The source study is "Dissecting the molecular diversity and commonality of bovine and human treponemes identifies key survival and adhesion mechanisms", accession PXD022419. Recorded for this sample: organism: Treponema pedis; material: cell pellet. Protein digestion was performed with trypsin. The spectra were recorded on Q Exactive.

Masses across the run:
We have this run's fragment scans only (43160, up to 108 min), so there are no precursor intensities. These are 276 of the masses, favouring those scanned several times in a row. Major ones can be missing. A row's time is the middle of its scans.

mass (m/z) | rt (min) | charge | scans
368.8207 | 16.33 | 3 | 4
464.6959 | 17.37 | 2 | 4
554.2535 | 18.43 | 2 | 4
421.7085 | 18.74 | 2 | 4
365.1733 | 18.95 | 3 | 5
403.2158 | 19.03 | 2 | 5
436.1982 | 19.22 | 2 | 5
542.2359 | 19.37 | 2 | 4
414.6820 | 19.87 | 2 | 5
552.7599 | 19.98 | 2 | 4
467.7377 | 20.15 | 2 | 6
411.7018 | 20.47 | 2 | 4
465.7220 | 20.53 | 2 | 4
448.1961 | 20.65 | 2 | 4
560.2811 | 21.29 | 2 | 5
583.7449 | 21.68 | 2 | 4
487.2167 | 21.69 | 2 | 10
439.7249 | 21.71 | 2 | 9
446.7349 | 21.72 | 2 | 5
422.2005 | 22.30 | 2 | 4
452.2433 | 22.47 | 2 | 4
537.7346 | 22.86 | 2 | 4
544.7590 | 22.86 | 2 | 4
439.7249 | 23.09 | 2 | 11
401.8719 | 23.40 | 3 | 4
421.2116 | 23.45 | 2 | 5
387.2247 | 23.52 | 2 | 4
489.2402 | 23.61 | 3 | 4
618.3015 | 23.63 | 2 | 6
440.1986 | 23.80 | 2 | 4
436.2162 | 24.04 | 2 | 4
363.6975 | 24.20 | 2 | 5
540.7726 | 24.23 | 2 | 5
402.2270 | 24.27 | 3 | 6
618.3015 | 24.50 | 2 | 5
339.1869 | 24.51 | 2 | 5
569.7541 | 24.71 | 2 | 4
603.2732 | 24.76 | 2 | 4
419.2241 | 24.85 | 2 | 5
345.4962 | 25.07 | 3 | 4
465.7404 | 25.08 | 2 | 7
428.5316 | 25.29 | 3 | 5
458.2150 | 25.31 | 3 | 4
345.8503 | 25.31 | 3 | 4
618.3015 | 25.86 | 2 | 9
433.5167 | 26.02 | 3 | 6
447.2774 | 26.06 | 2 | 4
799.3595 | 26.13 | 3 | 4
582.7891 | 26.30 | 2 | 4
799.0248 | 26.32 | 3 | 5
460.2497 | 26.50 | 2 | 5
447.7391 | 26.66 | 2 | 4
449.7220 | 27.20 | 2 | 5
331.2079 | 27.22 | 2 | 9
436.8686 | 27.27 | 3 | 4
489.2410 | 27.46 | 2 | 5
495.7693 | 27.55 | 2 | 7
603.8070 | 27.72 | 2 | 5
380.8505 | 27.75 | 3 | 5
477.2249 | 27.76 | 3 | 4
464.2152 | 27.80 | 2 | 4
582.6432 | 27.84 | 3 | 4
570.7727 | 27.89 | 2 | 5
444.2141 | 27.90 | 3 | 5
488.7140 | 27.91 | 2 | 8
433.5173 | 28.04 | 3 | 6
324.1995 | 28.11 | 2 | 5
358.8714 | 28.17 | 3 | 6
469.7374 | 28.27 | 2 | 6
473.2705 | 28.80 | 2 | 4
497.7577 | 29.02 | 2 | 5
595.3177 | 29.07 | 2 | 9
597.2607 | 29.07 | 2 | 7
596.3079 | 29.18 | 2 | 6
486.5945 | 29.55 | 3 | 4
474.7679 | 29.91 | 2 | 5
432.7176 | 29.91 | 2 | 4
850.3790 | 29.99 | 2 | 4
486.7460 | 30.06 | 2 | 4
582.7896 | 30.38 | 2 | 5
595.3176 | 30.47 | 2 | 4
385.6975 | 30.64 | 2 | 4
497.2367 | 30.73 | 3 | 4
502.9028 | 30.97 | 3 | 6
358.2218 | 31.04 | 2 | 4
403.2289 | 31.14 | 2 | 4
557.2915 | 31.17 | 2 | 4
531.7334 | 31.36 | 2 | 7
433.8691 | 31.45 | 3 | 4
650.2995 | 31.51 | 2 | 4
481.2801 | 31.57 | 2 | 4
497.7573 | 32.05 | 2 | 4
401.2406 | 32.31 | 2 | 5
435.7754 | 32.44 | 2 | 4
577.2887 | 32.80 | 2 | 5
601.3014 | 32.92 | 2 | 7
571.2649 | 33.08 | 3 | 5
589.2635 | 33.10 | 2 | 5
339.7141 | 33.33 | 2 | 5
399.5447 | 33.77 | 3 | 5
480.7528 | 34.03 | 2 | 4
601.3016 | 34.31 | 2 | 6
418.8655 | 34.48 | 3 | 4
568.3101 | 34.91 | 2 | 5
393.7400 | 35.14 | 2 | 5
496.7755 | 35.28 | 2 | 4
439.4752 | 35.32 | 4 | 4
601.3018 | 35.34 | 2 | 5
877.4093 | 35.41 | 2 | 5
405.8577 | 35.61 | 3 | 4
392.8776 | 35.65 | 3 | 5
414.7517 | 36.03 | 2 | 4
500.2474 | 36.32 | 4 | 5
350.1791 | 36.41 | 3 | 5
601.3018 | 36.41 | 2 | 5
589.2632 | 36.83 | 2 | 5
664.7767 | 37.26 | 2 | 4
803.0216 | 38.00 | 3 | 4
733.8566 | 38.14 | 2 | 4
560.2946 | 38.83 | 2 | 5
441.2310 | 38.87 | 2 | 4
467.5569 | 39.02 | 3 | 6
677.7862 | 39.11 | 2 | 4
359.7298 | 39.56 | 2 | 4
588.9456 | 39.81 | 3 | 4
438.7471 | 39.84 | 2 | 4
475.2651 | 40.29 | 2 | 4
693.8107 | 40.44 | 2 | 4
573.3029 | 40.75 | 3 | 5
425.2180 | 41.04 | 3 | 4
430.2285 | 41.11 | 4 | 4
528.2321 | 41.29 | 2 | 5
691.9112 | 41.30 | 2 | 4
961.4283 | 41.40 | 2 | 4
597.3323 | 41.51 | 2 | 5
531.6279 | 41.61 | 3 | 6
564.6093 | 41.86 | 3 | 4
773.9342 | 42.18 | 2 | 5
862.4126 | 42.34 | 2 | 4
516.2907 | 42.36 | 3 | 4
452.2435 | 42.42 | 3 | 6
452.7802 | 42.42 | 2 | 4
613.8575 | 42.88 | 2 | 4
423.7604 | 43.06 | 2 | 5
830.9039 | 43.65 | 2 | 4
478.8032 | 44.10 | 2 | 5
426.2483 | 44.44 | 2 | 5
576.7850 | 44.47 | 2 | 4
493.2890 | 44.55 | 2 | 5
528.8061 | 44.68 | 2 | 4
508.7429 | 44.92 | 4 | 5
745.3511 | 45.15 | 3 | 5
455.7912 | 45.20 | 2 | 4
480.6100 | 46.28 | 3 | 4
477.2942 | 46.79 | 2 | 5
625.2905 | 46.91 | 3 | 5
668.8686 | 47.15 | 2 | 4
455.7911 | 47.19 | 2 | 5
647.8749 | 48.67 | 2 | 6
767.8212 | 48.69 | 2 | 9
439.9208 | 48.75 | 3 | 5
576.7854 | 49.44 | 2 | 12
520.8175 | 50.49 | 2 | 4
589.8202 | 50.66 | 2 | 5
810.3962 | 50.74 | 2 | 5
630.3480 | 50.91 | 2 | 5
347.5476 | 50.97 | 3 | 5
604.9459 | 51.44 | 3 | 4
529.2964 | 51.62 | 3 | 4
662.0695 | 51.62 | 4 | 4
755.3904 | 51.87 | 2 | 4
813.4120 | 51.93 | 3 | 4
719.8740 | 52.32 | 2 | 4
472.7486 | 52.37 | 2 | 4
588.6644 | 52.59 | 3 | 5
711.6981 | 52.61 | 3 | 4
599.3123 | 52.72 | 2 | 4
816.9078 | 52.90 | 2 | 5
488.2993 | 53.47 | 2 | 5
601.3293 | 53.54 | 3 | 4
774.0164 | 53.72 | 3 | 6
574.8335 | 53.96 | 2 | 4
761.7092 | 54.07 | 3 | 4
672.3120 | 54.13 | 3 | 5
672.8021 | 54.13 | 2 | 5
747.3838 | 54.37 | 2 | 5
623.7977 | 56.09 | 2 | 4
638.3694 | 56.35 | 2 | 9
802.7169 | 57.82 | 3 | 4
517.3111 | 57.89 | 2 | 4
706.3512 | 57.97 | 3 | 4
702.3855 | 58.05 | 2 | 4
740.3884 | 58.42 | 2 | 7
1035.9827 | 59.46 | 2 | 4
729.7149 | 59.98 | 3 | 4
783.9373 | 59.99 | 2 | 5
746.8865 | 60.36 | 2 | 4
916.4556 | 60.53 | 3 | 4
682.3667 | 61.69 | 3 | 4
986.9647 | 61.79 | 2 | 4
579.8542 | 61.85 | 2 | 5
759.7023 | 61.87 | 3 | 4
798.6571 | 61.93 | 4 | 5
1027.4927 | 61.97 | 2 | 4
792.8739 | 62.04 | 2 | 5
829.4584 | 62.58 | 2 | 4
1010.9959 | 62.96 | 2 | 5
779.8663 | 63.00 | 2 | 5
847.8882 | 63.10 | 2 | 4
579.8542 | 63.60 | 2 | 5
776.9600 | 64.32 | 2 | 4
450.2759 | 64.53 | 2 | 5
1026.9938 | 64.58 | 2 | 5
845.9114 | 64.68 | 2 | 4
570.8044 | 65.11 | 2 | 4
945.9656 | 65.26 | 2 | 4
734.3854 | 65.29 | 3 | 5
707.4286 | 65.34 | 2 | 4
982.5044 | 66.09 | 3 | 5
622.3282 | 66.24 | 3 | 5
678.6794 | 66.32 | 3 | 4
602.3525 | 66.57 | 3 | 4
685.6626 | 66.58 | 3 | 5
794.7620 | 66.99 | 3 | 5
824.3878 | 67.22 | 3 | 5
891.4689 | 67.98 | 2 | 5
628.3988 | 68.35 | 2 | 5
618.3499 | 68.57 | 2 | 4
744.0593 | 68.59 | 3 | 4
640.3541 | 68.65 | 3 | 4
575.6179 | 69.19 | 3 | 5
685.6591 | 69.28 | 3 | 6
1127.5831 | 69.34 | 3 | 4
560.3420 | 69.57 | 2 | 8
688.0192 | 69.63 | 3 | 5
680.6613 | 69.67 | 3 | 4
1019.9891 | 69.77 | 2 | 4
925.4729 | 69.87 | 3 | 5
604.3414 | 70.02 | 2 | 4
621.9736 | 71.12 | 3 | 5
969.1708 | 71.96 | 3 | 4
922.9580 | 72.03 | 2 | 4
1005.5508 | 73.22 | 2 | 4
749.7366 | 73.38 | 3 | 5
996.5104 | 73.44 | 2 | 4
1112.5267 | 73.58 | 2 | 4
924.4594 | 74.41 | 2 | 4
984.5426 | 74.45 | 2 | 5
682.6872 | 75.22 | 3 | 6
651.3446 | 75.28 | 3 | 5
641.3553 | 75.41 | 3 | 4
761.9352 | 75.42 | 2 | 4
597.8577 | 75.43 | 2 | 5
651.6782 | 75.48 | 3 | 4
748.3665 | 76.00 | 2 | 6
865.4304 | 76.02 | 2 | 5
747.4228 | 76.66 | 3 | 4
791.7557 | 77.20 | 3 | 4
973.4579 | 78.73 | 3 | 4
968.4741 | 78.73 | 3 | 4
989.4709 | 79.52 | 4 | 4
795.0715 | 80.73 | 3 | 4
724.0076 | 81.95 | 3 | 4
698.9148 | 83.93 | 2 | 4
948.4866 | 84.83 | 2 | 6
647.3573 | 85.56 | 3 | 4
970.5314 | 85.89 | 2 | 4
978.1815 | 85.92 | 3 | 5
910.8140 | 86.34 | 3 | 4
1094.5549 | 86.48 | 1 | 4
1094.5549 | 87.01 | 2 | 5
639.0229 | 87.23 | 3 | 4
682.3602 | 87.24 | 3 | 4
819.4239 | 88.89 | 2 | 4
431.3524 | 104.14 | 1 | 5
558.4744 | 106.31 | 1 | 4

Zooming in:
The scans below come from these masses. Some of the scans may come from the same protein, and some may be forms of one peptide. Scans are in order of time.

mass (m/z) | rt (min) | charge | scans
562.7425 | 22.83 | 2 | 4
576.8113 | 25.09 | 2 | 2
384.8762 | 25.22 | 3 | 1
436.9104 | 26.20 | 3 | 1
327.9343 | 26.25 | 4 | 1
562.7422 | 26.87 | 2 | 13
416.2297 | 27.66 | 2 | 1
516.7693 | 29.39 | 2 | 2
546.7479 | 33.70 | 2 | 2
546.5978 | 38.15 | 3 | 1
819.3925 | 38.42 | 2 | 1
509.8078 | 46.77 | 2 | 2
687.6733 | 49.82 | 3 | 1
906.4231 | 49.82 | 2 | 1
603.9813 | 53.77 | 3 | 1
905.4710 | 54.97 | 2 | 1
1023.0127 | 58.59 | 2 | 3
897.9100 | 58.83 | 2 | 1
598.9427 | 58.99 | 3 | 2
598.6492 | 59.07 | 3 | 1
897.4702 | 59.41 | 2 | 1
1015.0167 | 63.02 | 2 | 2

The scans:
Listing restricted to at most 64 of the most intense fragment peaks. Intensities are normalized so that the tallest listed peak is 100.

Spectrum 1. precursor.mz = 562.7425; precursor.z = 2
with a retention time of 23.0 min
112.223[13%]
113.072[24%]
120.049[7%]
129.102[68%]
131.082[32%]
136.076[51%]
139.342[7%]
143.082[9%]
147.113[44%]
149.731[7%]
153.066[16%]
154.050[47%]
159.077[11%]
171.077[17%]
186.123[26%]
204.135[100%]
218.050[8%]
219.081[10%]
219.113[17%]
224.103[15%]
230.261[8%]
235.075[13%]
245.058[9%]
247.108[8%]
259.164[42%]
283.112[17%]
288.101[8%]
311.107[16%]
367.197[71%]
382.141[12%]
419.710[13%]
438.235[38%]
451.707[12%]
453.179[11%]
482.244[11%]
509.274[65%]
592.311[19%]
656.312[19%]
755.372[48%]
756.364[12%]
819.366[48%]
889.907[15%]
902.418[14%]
Hits: {"ASM(ox)YM(ox)AAYGK": "99%"}
Assigned peaks: y1 +K = 147.113; y2 +G = 204.135; y3 +Y = 367.197; y4 +A = 438.235; y5 +A = 509.274; y6 +M(ox) = 656.312; y7 +Y = 819.366; b2 +AS = 159.077; y1-H2O = 129.102; y2-H2O = 186.123; y6-CH4SO = 592.311; y7-CH4SO = 755.372; b3-H2O = 288.101; a2 = 131.082; int AA = 143.082; int M(ox)A = 219.081; int SM(ox) = 235.075; int M(ox)Y-CO = 283.112; int M(ox)Y = 311.107; int YM(ox)A = 382.141; int YM(ox)AA = 453.179; Imm-Y = 136.076

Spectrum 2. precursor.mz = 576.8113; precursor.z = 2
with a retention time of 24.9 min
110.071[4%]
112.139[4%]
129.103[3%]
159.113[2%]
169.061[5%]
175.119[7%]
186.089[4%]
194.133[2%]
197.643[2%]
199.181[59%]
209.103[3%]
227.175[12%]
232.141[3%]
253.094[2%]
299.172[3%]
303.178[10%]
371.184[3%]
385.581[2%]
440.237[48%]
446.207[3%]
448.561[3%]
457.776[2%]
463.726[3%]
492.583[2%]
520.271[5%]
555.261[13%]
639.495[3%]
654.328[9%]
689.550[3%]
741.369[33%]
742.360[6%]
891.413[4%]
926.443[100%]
Hits: {"IIGQSVDHAGR": "99%"}
Assigned peaks: y1 +R = 175.119; y2 +G = 232.141; y3 +A = 303.178; y4 +H = 440.237; y5 +D = 555.261; y6 +V = 654.328; y7 +S = 741.369; y7^2 = 371.184; y9 +GQ = 926.443; y9^2 = 463.726; y10^2 +I = 520.271; b2 +II = 227.175; a2 = 199.181; int GQ = 186.089; int HA = 209.103; int DH = 253.094; int IGQ = 299.172; Imm-H = 110.071

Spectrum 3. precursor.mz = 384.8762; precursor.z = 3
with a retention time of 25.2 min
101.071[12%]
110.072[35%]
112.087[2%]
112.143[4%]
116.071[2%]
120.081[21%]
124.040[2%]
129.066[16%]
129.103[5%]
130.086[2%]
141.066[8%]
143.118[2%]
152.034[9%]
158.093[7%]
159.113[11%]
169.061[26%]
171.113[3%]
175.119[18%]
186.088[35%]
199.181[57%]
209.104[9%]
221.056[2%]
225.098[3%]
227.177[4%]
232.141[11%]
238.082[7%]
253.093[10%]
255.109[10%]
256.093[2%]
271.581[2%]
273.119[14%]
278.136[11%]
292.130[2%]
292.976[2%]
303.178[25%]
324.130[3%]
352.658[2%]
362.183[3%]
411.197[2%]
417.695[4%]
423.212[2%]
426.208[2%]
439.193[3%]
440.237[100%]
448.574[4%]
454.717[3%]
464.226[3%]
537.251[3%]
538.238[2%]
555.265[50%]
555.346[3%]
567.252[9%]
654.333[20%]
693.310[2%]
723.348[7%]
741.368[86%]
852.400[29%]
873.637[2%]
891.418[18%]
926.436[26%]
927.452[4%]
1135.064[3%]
The same neutral mass as scan 2, at another charge and at about the same time. The peaks in common include that scan's b2, y1, y2, y3, y4, y5, y6 and y7.
Hits: {"IIGQSVDHAGR": "99%"}
Assigned peaks: y1 +R = 175.119; y2 +G = 232.141; y3 +A = 303.178; y4 +H = 440.237; y5 +D = 555.265; y5^2 = 278.136; y6 +V = 654.333; y7 +S = 741.368; b2 +II = 227.177; y1-NH3 = 158.093; y4-NH3 = 423.212; y5-H2O = 537.251; y5-NH3 = 538.238; y7-H2O = 723.348; y7-H2O^2 = 362.183; y8-NH3 = 852.400; y8-H2O^2 = 426.208; y9-H2O^2 = 454.717; a2 = 199.181; int AG = 129.066; int IG-CO = 143.118; int IG = 171.113; int GQ = 186.088; int HA = 209.104; int DH-CO = 225.098; int DH = 253.093; int GQS-H2O = 255.109; int GQS = 273.119; int DHA = 324.130; int SVDH = 439.193; Imm-Q = 101.071; Imm-H = 110.072; Imm-R-NH3 = 112.087

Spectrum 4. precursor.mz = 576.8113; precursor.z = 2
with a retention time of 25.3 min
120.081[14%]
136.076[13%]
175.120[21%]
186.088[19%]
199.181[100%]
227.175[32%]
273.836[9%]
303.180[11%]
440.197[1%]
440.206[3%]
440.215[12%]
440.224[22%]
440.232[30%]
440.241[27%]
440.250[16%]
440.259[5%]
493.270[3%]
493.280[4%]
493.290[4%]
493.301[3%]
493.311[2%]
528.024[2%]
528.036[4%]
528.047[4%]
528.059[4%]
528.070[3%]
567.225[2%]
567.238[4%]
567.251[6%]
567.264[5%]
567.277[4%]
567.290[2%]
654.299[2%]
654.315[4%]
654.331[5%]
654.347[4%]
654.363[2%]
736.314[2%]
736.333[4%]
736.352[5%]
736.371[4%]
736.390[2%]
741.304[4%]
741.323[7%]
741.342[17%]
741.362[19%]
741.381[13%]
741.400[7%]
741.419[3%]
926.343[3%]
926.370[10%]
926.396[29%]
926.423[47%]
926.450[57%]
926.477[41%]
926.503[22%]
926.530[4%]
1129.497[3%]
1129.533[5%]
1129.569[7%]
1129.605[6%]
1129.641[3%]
Same precursor as scan 2 and at about the same time. Shared peaks include that scan's b2, y1, y3, y4, y6, y7 and y9.
Hits: {"IIGQSVDHAGR": "99%"}
Assigned peaks: y1 +R = 175.120; y3 +AG = 303.180; y4 +H = 440.232; y6 +VD = 654.331; y7 +S = 741.362; y9 +GQ = 926.450; b2 +II = 227.175; a2 = 199.181

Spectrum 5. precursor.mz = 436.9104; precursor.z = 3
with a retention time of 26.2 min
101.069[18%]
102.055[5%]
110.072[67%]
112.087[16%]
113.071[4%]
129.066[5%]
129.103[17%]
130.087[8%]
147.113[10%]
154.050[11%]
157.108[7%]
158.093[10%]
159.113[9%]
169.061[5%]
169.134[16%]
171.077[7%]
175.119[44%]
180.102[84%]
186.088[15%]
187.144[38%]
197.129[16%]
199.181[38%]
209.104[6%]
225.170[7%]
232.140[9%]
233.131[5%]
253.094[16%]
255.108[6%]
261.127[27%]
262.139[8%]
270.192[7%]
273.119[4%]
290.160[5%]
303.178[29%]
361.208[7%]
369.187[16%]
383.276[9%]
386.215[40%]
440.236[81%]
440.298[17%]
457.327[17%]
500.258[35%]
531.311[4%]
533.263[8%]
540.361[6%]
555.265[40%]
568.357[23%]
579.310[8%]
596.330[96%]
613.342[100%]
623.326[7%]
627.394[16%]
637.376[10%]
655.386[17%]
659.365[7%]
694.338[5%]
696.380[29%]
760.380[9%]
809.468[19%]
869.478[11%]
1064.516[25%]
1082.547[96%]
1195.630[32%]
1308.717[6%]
Against scan 2, the neutral mass is about 156.10 Da heavier. The peaks in common include scan 2's y1. Moved by the same mass: that scan's y4 to 596.330 (y5 here), y9 to 1082.547 (y10 here).
Hits: {"IIGQSVDHAGRR": "90%"}
Assigned peaks: y1 +R = 175.119; y5 = 596.330; y10 = 1082.547; y11 +I = 1195.630; y1-H2O = 157.108; y1-NH3 = 158.093; y5-NH3 = 579.310; y5-NH3^2 = 290.160; y6-NH3 = 694.338; y8-H2O^2 = 440.236; y10-H2O = 1064.516; y10-NH3^2 = 533.263; a2 = 199.181; precursor = 1308.717; int GQS-H2O = 255.108; int GQS = 273.119; Imm-Q = 101.069; Imm-H = 110.072; Imm-R-NH3 = 112.087

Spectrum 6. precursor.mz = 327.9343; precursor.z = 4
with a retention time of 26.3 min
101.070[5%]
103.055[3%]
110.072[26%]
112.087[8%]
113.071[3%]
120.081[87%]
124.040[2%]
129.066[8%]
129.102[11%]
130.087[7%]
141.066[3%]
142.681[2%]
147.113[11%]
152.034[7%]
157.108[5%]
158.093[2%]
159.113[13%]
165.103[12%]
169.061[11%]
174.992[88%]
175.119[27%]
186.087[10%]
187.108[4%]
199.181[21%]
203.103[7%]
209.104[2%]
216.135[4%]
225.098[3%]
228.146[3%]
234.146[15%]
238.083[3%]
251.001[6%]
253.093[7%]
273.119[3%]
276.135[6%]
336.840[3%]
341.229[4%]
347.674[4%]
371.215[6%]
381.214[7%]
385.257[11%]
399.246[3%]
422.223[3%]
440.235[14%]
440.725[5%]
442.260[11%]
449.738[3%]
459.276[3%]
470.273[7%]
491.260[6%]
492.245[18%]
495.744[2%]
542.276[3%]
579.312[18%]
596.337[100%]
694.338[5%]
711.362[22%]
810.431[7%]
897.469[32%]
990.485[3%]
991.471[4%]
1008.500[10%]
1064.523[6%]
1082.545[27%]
The same neutral mass as scan 5, in a different charge state and at about the same time. Shared peaks include scan 5's y1, y5 and y10.
Hits: {"IIGQSVDHAGRR": "99%"}
Assigned peaks: y1 +R = 175.119; y3^3 +GR = 130.087; y4 +A = 459.276; y5 +H = 596.337; y6 +D = 711.362; y7 +V = 810.431; y8 +S = 897.469; y10 +GQ = 1082.545; y1-H2O = 157.108; y1-NH3 = 158.093; y3-NH3 = 371.215; y4-NH3 = 442.260; y5-NH3 = 579.312; y6-NH3 = 694.338; y6-NH3^2 = 347.674; y8-H2O^2 = 440.235; y8-NH3^2 = 440.725; y9-NH3 = 1008.500; y10-H2O = 1064.523; a2 = 199.181; int AG = 129.066; int SV-CO = 159.113; int GQ = 186.087; int SV = 187.108; int HA = 209.104; int DH-CO = 225.098; int DH = 253.093; int GQS = 273.119; int HAGR = 422.223; Imm-Q = 101.070; Imm-H = 110.072; Imm-R-NH3 = 112.087

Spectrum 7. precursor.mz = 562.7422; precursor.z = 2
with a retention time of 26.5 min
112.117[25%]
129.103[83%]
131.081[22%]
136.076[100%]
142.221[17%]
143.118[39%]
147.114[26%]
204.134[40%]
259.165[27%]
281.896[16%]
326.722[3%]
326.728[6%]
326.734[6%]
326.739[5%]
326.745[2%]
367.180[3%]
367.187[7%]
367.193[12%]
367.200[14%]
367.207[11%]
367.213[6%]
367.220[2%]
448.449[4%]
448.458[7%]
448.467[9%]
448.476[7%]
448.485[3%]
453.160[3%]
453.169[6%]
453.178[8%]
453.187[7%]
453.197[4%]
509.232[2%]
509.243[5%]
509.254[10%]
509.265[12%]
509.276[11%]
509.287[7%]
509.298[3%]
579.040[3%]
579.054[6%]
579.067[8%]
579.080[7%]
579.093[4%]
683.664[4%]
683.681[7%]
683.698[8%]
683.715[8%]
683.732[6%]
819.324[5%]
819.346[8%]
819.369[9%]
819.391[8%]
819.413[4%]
Same precursor as scan 1, but 4 min later. The peaks in common include scan 1's y1, y2, y3, y5 and y7.
Hits: {"ASM(ox)YM(ox)AAYGK": "99%"}
Assigned peaks: y1 +K = 147.114; y2 +G = 204.134; y3 +Y = 367.200; y5 +AA = 509.276; y7 +YM(ox) = 819.369; y1-H2O = 129.103; a2 = 131.081; Imm-Y = 136.076

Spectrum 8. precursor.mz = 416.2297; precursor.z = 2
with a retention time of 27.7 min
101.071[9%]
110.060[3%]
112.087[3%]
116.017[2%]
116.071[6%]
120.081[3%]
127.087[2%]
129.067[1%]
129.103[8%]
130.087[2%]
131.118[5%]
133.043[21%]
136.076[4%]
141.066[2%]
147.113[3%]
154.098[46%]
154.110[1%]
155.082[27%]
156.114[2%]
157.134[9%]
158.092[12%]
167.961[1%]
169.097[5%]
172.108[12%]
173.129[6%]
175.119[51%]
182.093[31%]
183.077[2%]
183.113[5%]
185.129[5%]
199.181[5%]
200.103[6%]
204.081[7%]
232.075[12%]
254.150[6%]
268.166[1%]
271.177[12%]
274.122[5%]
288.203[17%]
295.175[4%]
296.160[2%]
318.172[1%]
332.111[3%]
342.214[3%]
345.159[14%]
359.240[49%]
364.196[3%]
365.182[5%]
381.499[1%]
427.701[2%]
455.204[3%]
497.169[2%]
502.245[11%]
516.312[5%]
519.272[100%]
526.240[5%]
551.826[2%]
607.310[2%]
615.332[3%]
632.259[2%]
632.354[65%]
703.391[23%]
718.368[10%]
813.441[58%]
Hits: {"QAIC(cam)ALR": "50%", "QALC(cam)ALR": "50%"}
I/L variants: identical fragment masses.
Assigned peaks for the first candidate: y1 +R = 175.119; y2 +L = 288.203; y3 +A = 359.240; y4 +C(cam) = 519.272; y5 +I = 632.354; y6 +A = 703.391; b2 +QA = 200.103; y1-NH3 = 158.092; y2-NH3 = 271.177; y3-NH3 = 342.214; y4-NH3 = 502.245; y5-NH3 = 615.332; b2-H2O = 182.093; b2-NH3 = 183.077; b3-H2O = 295.175; b3-NH3 = 296.160; b4-H2O = 455.204; b5-H2O = 526.240; a1 = 101.071; a2 = 172.108; int AI-CO = 157.134; int AI = 185.129; int C(cam)A-CO = 204.081; int C(cam)A = 232.075; int IC(cam) = 274.122; int AIC(cam) = 345.159; Imm-R-NH3 = 112.087; Imm-C(cam) = 133.043

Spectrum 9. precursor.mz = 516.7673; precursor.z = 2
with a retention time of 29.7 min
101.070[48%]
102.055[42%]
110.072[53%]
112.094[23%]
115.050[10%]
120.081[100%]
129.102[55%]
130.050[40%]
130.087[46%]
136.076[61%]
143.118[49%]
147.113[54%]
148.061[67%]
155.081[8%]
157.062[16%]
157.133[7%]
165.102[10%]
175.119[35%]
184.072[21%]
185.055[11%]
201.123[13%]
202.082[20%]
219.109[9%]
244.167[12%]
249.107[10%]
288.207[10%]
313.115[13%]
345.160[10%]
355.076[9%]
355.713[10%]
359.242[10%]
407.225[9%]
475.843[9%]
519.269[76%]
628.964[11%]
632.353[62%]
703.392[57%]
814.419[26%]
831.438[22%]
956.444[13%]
Hits: {"SNQALC(cam)ALR": "99%"}
Assigned peaks: y1 +R = 175.119; y2 +L = 288.207; y3 +A = 359.242; y4 +C(cam) = 519.269; y5 +L = 632.353; y6 +A = 703.392; y7 +Q = 831.438; b2 +SN = 202.082; y7-NH3 = 814.419; b2-H2O = 184.072; b2-NH3 = 185.055; b3-NH3 = 313.115; int ALC(cam) = 345.160; Imm-Q = 101.070

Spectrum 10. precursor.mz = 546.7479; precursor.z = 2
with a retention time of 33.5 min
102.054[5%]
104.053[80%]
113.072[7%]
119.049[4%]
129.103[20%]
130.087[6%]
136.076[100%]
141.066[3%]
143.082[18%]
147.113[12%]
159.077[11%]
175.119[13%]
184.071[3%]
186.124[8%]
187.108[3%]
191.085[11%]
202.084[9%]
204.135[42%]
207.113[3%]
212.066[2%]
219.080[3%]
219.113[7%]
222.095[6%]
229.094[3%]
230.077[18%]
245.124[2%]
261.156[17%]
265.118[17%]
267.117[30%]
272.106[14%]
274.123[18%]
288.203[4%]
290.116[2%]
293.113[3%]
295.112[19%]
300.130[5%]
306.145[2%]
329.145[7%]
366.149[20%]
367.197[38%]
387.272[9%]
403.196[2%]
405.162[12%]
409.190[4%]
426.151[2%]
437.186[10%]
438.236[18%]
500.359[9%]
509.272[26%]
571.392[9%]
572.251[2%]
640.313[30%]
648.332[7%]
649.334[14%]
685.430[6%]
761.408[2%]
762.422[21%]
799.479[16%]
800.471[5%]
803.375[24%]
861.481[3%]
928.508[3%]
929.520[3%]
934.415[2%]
Compared with scan 7, the neutral mass is about 31.99 Da lighter. Shared peaks include that scan's y1, y2, y3 and y5.
Hits: {"ASMYMAAYGK": "99%"}
Assigned peaks: y1 +K = 147.113; y2 +G = 204.135; y3 +Y = 367.197; y4 +A = 438.236; y5 +A = 509.272; y6 +M = 640.313; y7 +Y = 803.375; y8 +M = 934.415; b2 +AS = 159.077; b3 +M = 290.116; y1-H2O = 129.103; y1-NH3 = 130.087; y2-H2O = 186.124; y2-NH3 = 187.108; b2-H2O = 141.066; b3-H2O = 272.106; int AA = 143.082; int SM-CO = 191.085; int SM = 219.080; int MY-CO = 267.117; int MAA = 274.123; int MY = 295.112; int AAY = 306.145; int YMA = 366.149; int MYM = 426.151; int YMAA = 437.186; Imm-M = 104.053; Imm-Y = 136.076
Looks chimeric with: YENNAIVLR [z=2] - y1 = 175.119; y2 = 288.203; b2 = 293.113; y3 = 387.272; y4 = 500.359; y5 = 571.392; y7 = 799.479

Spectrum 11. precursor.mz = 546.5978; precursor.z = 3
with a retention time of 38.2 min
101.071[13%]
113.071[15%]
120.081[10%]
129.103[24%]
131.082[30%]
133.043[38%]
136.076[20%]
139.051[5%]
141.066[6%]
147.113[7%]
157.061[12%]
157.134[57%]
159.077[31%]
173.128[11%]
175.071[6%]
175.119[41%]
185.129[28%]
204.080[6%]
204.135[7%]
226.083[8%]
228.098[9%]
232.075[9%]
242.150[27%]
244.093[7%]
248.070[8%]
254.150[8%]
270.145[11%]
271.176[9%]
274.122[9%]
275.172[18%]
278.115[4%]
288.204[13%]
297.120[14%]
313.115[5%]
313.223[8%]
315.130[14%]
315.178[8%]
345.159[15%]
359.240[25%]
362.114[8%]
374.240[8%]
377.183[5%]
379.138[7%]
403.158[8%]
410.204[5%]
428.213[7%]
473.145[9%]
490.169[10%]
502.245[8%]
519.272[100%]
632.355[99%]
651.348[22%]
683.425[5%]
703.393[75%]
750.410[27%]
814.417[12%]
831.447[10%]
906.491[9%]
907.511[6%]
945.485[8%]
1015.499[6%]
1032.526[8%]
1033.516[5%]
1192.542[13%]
Relative to scan 9, the neutral mass is about 605.25 Da heavier. Recurring here: that scan's y1, y2, y3, y4, y5, y6 and y7.
Hits: {"ASSSIC(cam)SNQALC(cam)ALR": "99%"}
Assigned peaks: y1 +R = 175.119; y2 +L = 288.204; y3 +A = 359.240; y4 +C(cam) = 519.272; y5 +L = 632.355; y6 +A = 703.393; y7 +Q = 831.447; y8 +N = 945.485; y9 +S = 1032.526; b2 +AS = 159.077; y2-NH3 = 271.176; y4-NH3 = 502.245; y7-NH3 = 814.417; y9-NH3 = 1015.499; b2-H2O = 141.066; b3-H2O = 228.098; b4-H2O = 315.130; b5-H2O = 428.213; a2 = 131.082; int SS-H2O = 157.061; int SS = 175.071; int C(cam)A-CO = 204.080; int C(cam)A = 232.075; int C(cam)S = 248.070; int IC(cam) = 274.122; int ALC(cam) = 345.159; int C(cam)SN = 362.114; int C(cam)SNQ = 490.169; Imm-Q = 101.071; Imm-C(cam) = 133.043
Looks chimeric with: AIGVVGGYVAGK [z=2] - y1 = 147.113; b2 = 185.129; y2 = 204.135; b3 = 242.150; y3 = 275.172; y4 = 374.240; y7 = 651.348; y8 = 750.410

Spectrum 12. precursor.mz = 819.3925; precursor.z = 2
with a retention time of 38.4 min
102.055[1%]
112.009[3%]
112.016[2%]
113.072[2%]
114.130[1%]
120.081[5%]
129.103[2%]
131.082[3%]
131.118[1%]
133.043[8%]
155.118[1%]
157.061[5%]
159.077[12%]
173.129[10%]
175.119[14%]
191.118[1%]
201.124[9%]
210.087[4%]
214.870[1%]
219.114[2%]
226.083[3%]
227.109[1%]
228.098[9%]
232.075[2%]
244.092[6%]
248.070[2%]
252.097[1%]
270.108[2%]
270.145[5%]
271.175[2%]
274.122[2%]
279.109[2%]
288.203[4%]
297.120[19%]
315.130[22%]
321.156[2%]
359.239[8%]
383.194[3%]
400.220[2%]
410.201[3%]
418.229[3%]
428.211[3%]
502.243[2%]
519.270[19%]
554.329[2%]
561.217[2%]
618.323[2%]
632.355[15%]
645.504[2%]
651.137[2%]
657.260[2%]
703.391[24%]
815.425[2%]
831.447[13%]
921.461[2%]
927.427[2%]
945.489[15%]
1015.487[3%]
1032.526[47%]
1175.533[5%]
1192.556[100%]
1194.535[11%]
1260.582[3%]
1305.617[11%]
Same neutral mass as scan 11, in a different charge state and at about the same time. Recurring here: scan 11's y2, y3, y4, y5, y6, y7, y8 and y9.
Hits: {"ASSSIC(cam)SNQALC(cam)ALR": "99%"}
Assigned peaks: y1 +R = 175.119; y2 +L = 288.203; y3 +A = 359.239; y4 +C(cam) = 519.270; y5 +L = 632.355; y6 +A = 703.391; y7 +Q = 831.447; y8 +N = 945.489; y9 +S = 1032.526; y10 +C(cam) = 1192.556; b2 +AS = 159.077; y2-NH3 = 271.175; y4-NH3 = 502.243; y10-NH3 = 1175.533; b3-H2O = 228.098; b4-H2O = 315.130; b5-H2O = 428.211; a2 = 131.082; int SI-CO = 173.129; int SI = 201.124; int C(cam)A = 232.075; int C(cam)S = 248.070; int IC(cam) = 274.122; Imm-C(cam) = 133.043

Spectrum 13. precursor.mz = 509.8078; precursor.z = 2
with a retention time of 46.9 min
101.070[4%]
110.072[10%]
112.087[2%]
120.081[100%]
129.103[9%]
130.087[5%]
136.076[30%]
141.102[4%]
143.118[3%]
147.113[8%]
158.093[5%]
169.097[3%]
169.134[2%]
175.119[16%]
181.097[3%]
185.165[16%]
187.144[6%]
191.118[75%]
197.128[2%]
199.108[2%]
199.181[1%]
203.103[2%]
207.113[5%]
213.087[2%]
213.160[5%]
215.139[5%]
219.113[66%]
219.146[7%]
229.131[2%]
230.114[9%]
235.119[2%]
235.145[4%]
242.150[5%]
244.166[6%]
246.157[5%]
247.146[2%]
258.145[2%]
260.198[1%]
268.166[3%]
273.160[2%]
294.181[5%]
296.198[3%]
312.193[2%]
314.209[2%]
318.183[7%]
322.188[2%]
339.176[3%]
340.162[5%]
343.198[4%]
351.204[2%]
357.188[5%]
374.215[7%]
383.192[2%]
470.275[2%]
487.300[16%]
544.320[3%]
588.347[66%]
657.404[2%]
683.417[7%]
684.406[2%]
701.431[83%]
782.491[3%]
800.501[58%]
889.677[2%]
Hits: {"AFVLTLQAR": "99%"}
Assigned peaks: y1 +R = 175.119; y2 +A = 246.157; y3 +Q = 374.215; y4 +L = 487.300; y5 +T = 588.347; y6 +L = 701.431; y7 +V = 800.501; b2 +AF = 219.113; b3 +V = 318.183; y1-NH3 = 158.093; y2-NH3 = 229.131; y3-NH3 = 357.188; y4-NH3 = 470.275; y6-H2O = 683.417; y6-NH3 = 684.406; y7-H2O = 782.491; a2 = 191.118; int VL-CO = 185.165; int LT-CO = 187.144; int LT-H2O = 197.128; int VL = 213.160; int LT = 215.139; int LQ = 242.150; int FV = 247.146; int VLT-H2O = 296.198; int VLT = 314.209; int TLQ = 343.198; Imm-Q = 101.070; Imm-R-NH3 = 112.087; Imm-F = 120.081

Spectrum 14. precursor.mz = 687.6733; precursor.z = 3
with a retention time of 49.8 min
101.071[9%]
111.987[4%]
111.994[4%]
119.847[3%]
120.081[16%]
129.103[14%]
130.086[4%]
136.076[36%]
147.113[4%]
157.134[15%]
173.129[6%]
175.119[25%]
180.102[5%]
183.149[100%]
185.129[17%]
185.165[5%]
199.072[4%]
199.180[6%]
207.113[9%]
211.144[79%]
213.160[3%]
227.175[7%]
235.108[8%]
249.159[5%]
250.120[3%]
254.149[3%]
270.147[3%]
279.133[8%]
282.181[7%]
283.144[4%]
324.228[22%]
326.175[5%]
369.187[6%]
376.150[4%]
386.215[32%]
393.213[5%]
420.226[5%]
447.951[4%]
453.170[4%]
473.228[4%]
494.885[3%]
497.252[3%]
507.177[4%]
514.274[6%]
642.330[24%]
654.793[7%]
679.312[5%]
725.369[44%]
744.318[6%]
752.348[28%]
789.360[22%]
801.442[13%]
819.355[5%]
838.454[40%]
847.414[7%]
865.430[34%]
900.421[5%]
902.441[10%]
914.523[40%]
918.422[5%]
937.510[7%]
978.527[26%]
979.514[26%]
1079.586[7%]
Hits: {"IASLM(ox)DDGVAAVIM(ox)QQPNR": "99%"}
Assigned peaks: y1 +R = 175.119; y3 +PN = 386.215; y4 +Q = 514.274; y5 +Q = 642.330; y6 +M(ox) = 789.360; y7 +I = 902.441; b2 +IA = 185.129; b8 = 819.355; b9 +V = 918.422; y3-NH3 = 369.187; y4-NH3 = 497.252; y6-CH4SO = 725.369; y7-CH4SO = 838.454; b3-H2O = 254.149; b7-H2O = 744.318; b9-H2O = 900.421; a2 = 157.134; Imm-Q = 101.071

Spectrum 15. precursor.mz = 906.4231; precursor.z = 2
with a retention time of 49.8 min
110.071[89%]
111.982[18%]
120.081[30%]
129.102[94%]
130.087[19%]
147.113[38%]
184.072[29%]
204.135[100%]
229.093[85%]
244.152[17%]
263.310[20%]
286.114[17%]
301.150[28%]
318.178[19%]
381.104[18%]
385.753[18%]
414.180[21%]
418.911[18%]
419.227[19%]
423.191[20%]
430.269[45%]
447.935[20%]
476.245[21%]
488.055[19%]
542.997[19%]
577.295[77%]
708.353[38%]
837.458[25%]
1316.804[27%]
Hits: {"NNGEFFHEFITGTNGK": "99%"}
Assigned peaks: y1 +K = 147.113; y2 +G = 204.135; y3 +N = 318.178; y4 +T = 419.227; y5 +G = 476.245; y6 +T = 577.295; y8 +FI = 837.458; b2 +NN = 229.093; b3 +G = 286.114; y1-H2O = 129.102; y1-NH3 = 130.087; y3-NH3 = 301.150; int FHE = 414.180; Imm-H = 110.071; Imm-F = 120.081

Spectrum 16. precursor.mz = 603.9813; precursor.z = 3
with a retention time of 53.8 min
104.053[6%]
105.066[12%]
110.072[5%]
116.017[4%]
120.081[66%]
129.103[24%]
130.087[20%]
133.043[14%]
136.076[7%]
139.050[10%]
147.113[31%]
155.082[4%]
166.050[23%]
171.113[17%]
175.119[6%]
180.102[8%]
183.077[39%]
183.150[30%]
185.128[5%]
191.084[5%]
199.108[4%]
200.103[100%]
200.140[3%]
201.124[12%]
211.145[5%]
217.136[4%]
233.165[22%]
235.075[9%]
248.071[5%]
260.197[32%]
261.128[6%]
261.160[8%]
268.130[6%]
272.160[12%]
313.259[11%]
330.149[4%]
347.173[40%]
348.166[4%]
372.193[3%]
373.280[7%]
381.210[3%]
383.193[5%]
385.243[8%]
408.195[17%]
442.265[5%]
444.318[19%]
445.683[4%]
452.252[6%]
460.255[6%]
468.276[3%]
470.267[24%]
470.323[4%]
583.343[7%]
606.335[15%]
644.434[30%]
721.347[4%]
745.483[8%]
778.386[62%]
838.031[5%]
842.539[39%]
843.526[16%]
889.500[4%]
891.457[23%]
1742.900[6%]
Hits: {"AQFIM(ox)SC(cam)NPTSLAILK": "99%"}
Assigned peaks: y1 +K = 147.113; y2 +L = 260.197; y3 +I = 373.280; y4 +A = 444.318; y6 +SL = 644.434; y7 +T = 745.483; y8 +P = 842.539; b2 +AQ = 200.103; b3 +F = 347.173; b4 +I = 460.255; y1-H2O = 129.103; y1-NH3 = 130.087; b2-NH3 = 183.077; int PT-CO = 171.113; int LA = 185.128; int PT = 199.108; int SL = 201.124; int FI-CO = 233.165; int M(ox)S = 235.075; int SC(cam) = 248.071; int IM(ox) = 261.128; int FI = 261.160; int SLA = 272.160; int SLAI = 385.243; int FIM(ox) = 408.195; int PTSLAI = 583.343; Imm-M = 104.053; Imm-F = 120.081; Imm-C(cam) = 133.043

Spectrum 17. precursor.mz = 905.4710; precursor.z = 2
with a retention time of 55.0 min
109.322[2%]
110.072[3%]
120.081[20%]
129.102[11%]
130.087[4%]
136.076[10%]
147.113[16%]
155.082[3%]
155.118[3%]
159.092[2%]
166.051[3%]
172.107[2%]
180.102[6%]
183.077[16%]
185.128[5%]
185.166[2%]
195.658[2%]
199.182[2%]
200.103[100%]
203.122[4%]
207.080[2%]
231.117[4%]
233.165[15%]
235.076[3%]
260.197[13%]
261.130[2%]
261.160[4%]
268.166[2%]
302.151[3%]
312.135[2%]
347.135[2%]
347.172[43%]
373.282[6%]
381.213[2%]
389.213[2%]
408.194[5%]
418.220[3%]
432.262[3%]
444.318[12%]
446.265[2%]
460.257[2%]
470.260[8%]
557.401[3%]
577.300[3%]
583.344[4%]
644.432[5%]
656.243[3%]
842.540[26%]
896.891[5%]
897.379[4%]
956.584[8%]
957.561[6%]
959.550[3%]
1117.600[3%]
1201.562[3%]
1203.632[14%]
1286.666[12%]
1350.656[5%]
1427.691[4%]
The same neutral mass as scan 16, at another charge. Recurring here: that scan's b3, b4, y1, y2, y3, y4, y6 and y8.
Hits: {"AQFIM(ox)SC(cam)NPTSLAILK": "99%"}
Assigned peaks: y1 +K = 147.113; y2 +L = 260.197; y3 +I = 373.282; y4 +A = 444.318; y5 +L = 557.401; y6 +S = 644.432; y8 +PT = 842.540; y9 +N = 956.584; y11 +SC(cam) = 1203.632; y12 +M(ox) = 1350.656; b2 +AQ = 200.103; b3 +F = 347.172; b4 +I = 460.257; y1-H2O = 129.102; y1-NH3 = 130.087; b2-NH3 = 183.077; a2 = 172.107; a4 = 432.262; int LA = 185.128; int M(ox)S-CO = 207.080; int FI-CO = 233.165; int M(ox)S = 235.076; int IM(ox) = 261.130; int FI = 261.160; int FIM(ox) = 408.194; int PTSLA = 470.260; int PTSLAI = 583.344; Imm-F = 120.081

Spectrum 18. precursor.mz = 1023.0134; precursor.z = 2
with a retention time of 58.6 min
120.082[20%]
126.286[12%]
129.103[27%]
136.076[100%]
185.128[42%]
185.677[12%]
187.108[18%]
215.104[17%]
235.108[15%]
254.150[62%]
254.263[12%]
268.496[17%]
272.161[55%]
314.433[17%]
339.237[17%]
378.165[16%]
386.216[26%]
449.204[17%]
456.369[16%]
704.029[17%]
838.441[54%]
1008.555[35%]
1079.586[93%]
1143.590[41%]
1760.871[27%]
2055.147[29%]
Hits: {"IASLMDDGVAAVIM(ox)QQPNR": "60%"}
Assigned peaks: y3 +PNR = 386.216; b2 +IA = 185.128; b3 +S = 272.161; b12 = 1143.590; y9-CH4SO = 1008.555; b3-H2O = 254.150

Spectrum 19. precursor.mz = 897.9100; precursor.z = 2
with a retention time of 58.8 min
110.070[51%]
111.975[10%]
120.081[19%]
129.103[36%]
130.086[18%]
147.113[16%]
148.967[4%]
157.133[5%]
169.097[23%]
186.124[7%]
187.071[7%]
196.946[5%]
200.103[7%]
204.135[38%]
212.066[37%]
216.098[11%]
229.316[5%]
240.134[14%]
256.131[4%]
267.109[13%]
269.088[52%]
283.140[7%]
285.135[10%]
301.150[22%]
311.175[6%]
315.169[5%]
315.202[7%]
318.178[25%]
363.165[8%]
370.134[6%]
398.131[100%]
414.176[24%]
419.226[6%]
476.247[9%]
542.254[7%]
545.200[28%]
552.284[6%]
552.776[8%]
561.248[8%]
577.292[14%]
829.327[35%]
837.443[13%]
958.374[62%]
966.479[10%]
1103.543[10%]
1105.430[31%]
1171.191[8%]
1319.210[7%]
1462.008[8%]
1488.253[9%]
Hits: {"N(-nh3)NGEFFHEFITGTNGK": "35%", "NN(-nh3)GEFFHEFITGTNGK": "35%"}
Same sequence; the site is what is uncertain.
Assigned peaks for the first candidate: y1 +K = 147.113; y2 +G = 204.135; y3 +N = 318.178; y4 +T = 419.226; y5 +G = 476.247; y6 +T = 577.292; y8 +FI = 837.443; y9 +E = 966.479; y10 +H = 1103.543; y10^2 = 552.284; b2 +N(-nh3)N = 212.066; b3 +G = 269.088; b4 +E = 398.131; b5 +F = 545.200; b7 +FH = 829.327; b8 +E = 958.374; b9 +F = 1105.430; y1-H2O = 129.103; y1-NH3 = 130.086; y2-H2O = 186.124; y3-NH3 = 301.150; a4 = 370.134; int GE = 187.071; int TN = 216.098; int HE = 267.109; int FH = 285.135; int FHE = 414.176; int EFFH = 561.248; Imm-H = 110.070; Imm-F = 120.081

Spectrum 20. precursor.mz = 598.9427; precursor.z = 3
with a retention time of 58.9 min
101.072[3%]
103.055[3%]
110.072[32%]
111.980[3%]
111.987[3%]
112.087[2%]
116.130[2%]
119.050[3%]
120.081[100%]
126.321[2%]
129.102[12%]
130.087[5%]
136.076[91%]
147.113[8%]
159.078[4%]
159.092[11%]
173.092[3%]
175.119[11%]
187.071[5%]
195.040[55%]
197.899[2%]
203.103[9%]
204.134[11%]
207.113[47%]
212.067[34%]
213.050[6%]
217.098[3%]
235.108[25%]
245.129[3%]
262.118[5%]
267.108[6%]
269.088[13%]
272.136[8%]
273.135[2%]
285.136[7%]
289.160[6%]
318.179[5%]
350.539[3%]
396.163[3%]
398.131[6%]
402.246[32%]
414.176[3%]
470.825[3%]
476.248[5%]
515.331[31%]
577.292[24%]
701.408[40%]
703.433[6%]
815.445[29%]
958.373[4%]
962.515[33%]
Hits: {"N(-nh3)NGEFFHEFITGTNGK": "35%", "NN(-nh3)GEFFHEFITGTNGK": "35%"}
Same sequence; the site is what is uncertain.
Assigned peaks for the first candidate: y1 +K = 147.113; y2 +G = 204.134; y3 +N = 318.179; y5 +GT = 476.248; y6 +T = 577.292; b2 +N(-nh3)N = 212.067; b3 +G = 269.088; b4 +E = 398.131; b8 = 958.373; y1-H2O = 129.102; y1-NH3 = 130.087; b2-NH3 = 195.040; int FHE = 414.176; Imm-H = 110.072; Imm-F = 120.081

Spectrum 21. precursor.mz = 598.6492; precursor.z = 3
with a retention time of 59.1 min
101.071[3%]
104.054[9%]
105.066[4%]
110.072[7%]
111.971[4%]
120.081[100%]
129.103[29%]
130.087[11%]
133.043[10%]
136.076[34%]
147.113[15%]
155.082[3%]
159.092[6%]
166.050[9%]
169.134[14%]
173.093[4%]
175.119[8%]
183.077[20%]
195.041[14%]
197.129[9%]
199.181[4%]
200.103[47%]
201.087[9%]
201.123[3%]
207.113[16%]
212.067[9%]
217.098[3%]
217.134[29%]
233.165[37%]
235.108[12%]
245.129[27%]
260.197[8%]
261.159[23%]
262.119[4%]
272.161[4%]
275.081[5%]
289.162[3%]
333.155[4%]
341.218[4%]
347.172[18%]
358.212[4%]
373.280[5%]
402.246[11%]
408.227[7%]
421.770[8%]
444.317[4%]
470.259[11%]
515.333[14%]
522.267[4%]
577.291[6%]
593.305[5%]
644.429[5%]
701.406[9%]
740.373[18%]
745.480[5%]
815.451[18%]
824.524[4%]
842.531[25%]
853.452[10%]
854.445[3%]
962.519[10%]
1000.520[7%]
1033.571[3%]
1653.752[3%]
Relative to scan 16, the neutral mass is about 16.00 Da lighter. The peaks in common include that scan's b3, y1, y2, y3, y4, y6, y7 and y8.
Hits: {"AQFIMSC(cam)NPTSLAILK": "99%"}
Assigned peaks: y1 +K = 147.113; y2 +L = 260.197; y3 +I = 373.280; y4 +A = 444.317; y6 +SL = 644.429; y7 +T = 745.480; y8 +P = 842.531; y8^2 = 421.770; b2 +AQ = 200.103; b3 +F = 347.172; y1-H2O = 129.103; y1-NH3 = 130.087; y8-H2O = 824.524; b2-NH3 = 183.077; int SLA = 272.161; int PTSLA = 470.259; Imm-Q = 101.071; Imm-M = 104.054; Imm-F = 120.081; Imm-C(cam) = 133.043
Looks chimeric with: VPFIFANFNK [z=2] - b2 = 197.129; y4 = 522.267; y5 = 593.305; y6 = 740.373; y7 = 853.452; y8 = 1000.520

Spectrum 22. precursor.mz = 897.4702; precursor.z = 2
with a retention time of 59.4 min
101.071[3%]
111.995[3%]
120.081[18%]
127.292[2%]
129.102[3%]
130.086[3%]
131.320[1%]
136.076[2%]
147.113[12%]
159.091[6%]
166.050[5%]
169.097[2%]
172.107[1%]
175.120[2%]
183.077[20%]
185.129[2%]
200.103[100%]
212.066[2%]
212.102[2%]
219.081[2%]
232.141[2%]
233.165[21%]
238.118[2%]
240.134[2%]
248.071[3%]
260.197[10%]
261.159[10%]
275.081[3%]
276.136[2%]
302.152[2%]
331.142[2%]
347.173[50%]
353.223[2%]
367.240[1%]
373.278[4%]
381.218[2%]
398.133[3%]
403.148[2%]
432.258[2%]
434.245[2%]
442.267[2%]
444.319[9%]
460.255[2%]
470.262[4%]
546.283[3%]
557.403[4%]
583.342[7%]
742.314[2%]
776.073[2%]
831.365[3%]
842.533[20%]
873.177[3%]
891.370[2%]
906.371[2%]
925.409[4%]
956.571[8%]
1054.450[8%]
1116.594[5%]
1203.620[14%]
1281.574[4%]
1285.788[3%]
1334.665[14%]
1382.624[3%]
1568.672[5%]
The same neutral mass as scan 21, in a different charge state and at about the same time. The peaks in common include scan 21's b2, b3, y1, y2, y3, y4 and y8.
Hits: {"AQFIMSC(cam)NPTSLAILK": "99%"}
Assigned peaks: y1 +K = 147.113; y2 +L = 260.197; y3 +I = 373.278; y4 +A = 444.319; y5 +L = 557.403; y8 +PTS = 842.533; y9 +N = 956.571; y10 +C(cam) = 1116.594; y11 +S = 1203.620; y12 +M = 1334.665; b2 +AQ = 200.103; b3 +F = 347.173; b4 +I = 460.255; y1-H2O = 129.102; y1-NH3 = 130.086; b2-NH3 = 183.077; a2 = 172.107; a4 = 432.258; int LA = 185.129; int NP = 212.102; int MS = 219.081; int FI-CO = 233.165; int SC(cam) = 248.071; int FI = 261.159; int C(cam)N = 275.081; int QF = 276.136; int PTSLA = 470.262; int PTSLAI = 583.342; Imm-Q = 101.071; Imm-F = 120.081

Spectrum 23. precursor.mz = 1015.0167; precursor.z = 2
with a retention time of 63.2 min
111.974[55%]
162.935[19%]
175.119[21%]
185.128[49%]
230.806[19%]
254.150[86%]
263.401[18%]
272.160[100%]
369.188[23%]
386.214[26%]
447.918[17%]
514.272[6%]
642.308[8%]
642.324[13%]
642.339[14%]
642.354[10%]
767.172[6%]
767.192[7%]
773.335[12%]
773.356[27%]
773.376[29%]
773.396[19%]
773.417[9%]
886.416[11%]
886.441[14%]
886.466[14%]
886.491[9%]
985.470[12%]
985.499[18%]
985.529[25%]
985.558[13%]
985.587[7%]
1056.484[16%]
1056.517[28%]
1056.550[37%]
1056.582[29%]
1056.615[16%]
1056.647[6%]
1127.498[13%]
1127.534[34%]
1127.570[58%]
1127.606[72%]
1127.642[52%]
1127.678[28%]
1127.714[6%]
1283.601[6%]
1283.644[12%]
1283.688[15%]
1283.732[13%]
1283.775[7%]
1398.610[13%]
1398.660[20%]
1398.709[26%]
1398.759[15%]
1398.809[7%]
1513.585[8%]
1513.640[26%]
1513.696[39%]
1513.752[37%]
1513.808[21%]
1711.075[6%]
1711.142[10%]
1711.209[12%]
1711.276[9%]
Compared with scan 14, this peptide measures about 31.98 Da lighter. Shared peaks include that scan's b2, y1, y3, y4 and y5.
Hits: {"IASLMDDGVAAVIMQQPNR": "99%"}
Assigned peaks: y1 +R = 175.119; y3 +PN = 386.214; y4 +Q = 514.272; y5 +Q = 642.339; y6 +M = 773.376; y7 +I = 886.466; y8 +V = 985.529; y9 +A = 1056.550; y10 +A = 1127.606; y12 +GV = 1283.688; y12^2 = 642.354; y13 +D = 1398.709; y14 +D = 1513.752; b2 +IA = 185.128; b3 +S = 272.160; y3-NH3 = 369.188; b3-H2O = 254.150

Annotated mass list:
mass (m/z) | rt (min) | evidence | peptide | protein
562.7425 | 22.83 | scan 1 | ASM(ox)YM(ox)AAYGK | gcvP1
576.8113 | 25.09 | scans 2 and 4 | IIGQSVDHAGR | gcvP1
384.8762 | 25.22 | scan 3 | IIGQSVDHAGR | gcvP1
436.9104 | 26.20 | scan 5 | IIGQSVDHAGRR | gcvP1
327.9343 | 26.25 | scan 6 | IIGQSVDHAGRR | gcvP1
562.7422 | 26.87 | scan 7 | ASM(ox)YM(ox)AAYGK | gcvP1
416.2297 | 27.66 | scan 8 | QAIC(cam)ALR (I or L uncertain) | gcvP1
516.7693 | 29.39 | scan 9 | SNQALC(cam)ALR | gcvP1
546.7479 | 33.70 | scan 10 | ASMYMAAYGK | gcvP1
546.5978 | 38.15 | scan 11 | ASSSIC(cam)SNQALC(cam)ALR | gcvP1
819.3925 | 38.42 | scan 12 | ASSSIC(cam)SNQALC(cam)ALR | gcvP1
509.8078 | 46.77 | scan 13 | AFVLTLQAR | gcvP1
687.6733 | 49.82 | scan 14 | IASLM(ox)DDGVAAVIM(ox)QQPNR | gcvP1
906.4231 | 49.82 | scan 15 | NNGEFFHEFITGTNGK | gcvP1
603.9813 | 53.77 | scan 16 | AQFIM(ox)SC(cam)NPTSLAILK | gcvP1
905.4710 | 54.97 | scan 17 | AQFIM(ox)SC(cam)NPTSLAILK | gcvP1
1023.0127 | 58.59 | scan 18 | IASLMDDGVAAVIM(ox)QQPNR (uncertain) | gcvP1, if the peptide is right
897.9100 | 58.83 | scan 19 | N(-nh3)NGEFFHEFITGTNGK (only a guess) | gcvP1, if the peptide is right
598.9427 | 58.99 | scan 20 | N(-nh3)NGEFFHEFITGTNGK (only a guess) | gcvP1, if the peptide is right
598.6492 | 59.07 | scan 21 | AQFIMSC(cam)NPTSLAILK | gcvP1
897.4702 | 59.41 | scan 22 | AQFIMSC(cam)NPTSLAILK | gcvP1
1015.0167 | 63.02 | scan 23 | IASLMDDGVAAVIMQQPNR | gcvP1

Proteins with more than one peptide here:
- Scans 1, 2, 3, 4, 5, 6, 7, 8, 9, 10, 11, 12, 13, 14, 15, 16, 17, 21, 22 and 23: 10 peptides of Glycine dehydrogenase subunit 1 (gcvP1, S5ZVJ8, Treponema pedis). These scans cover residues 188-206, 225-240, 285-305, 314-338 and 368-383 of its 431 residues. Scans 18, 19 and 20 may belong here too.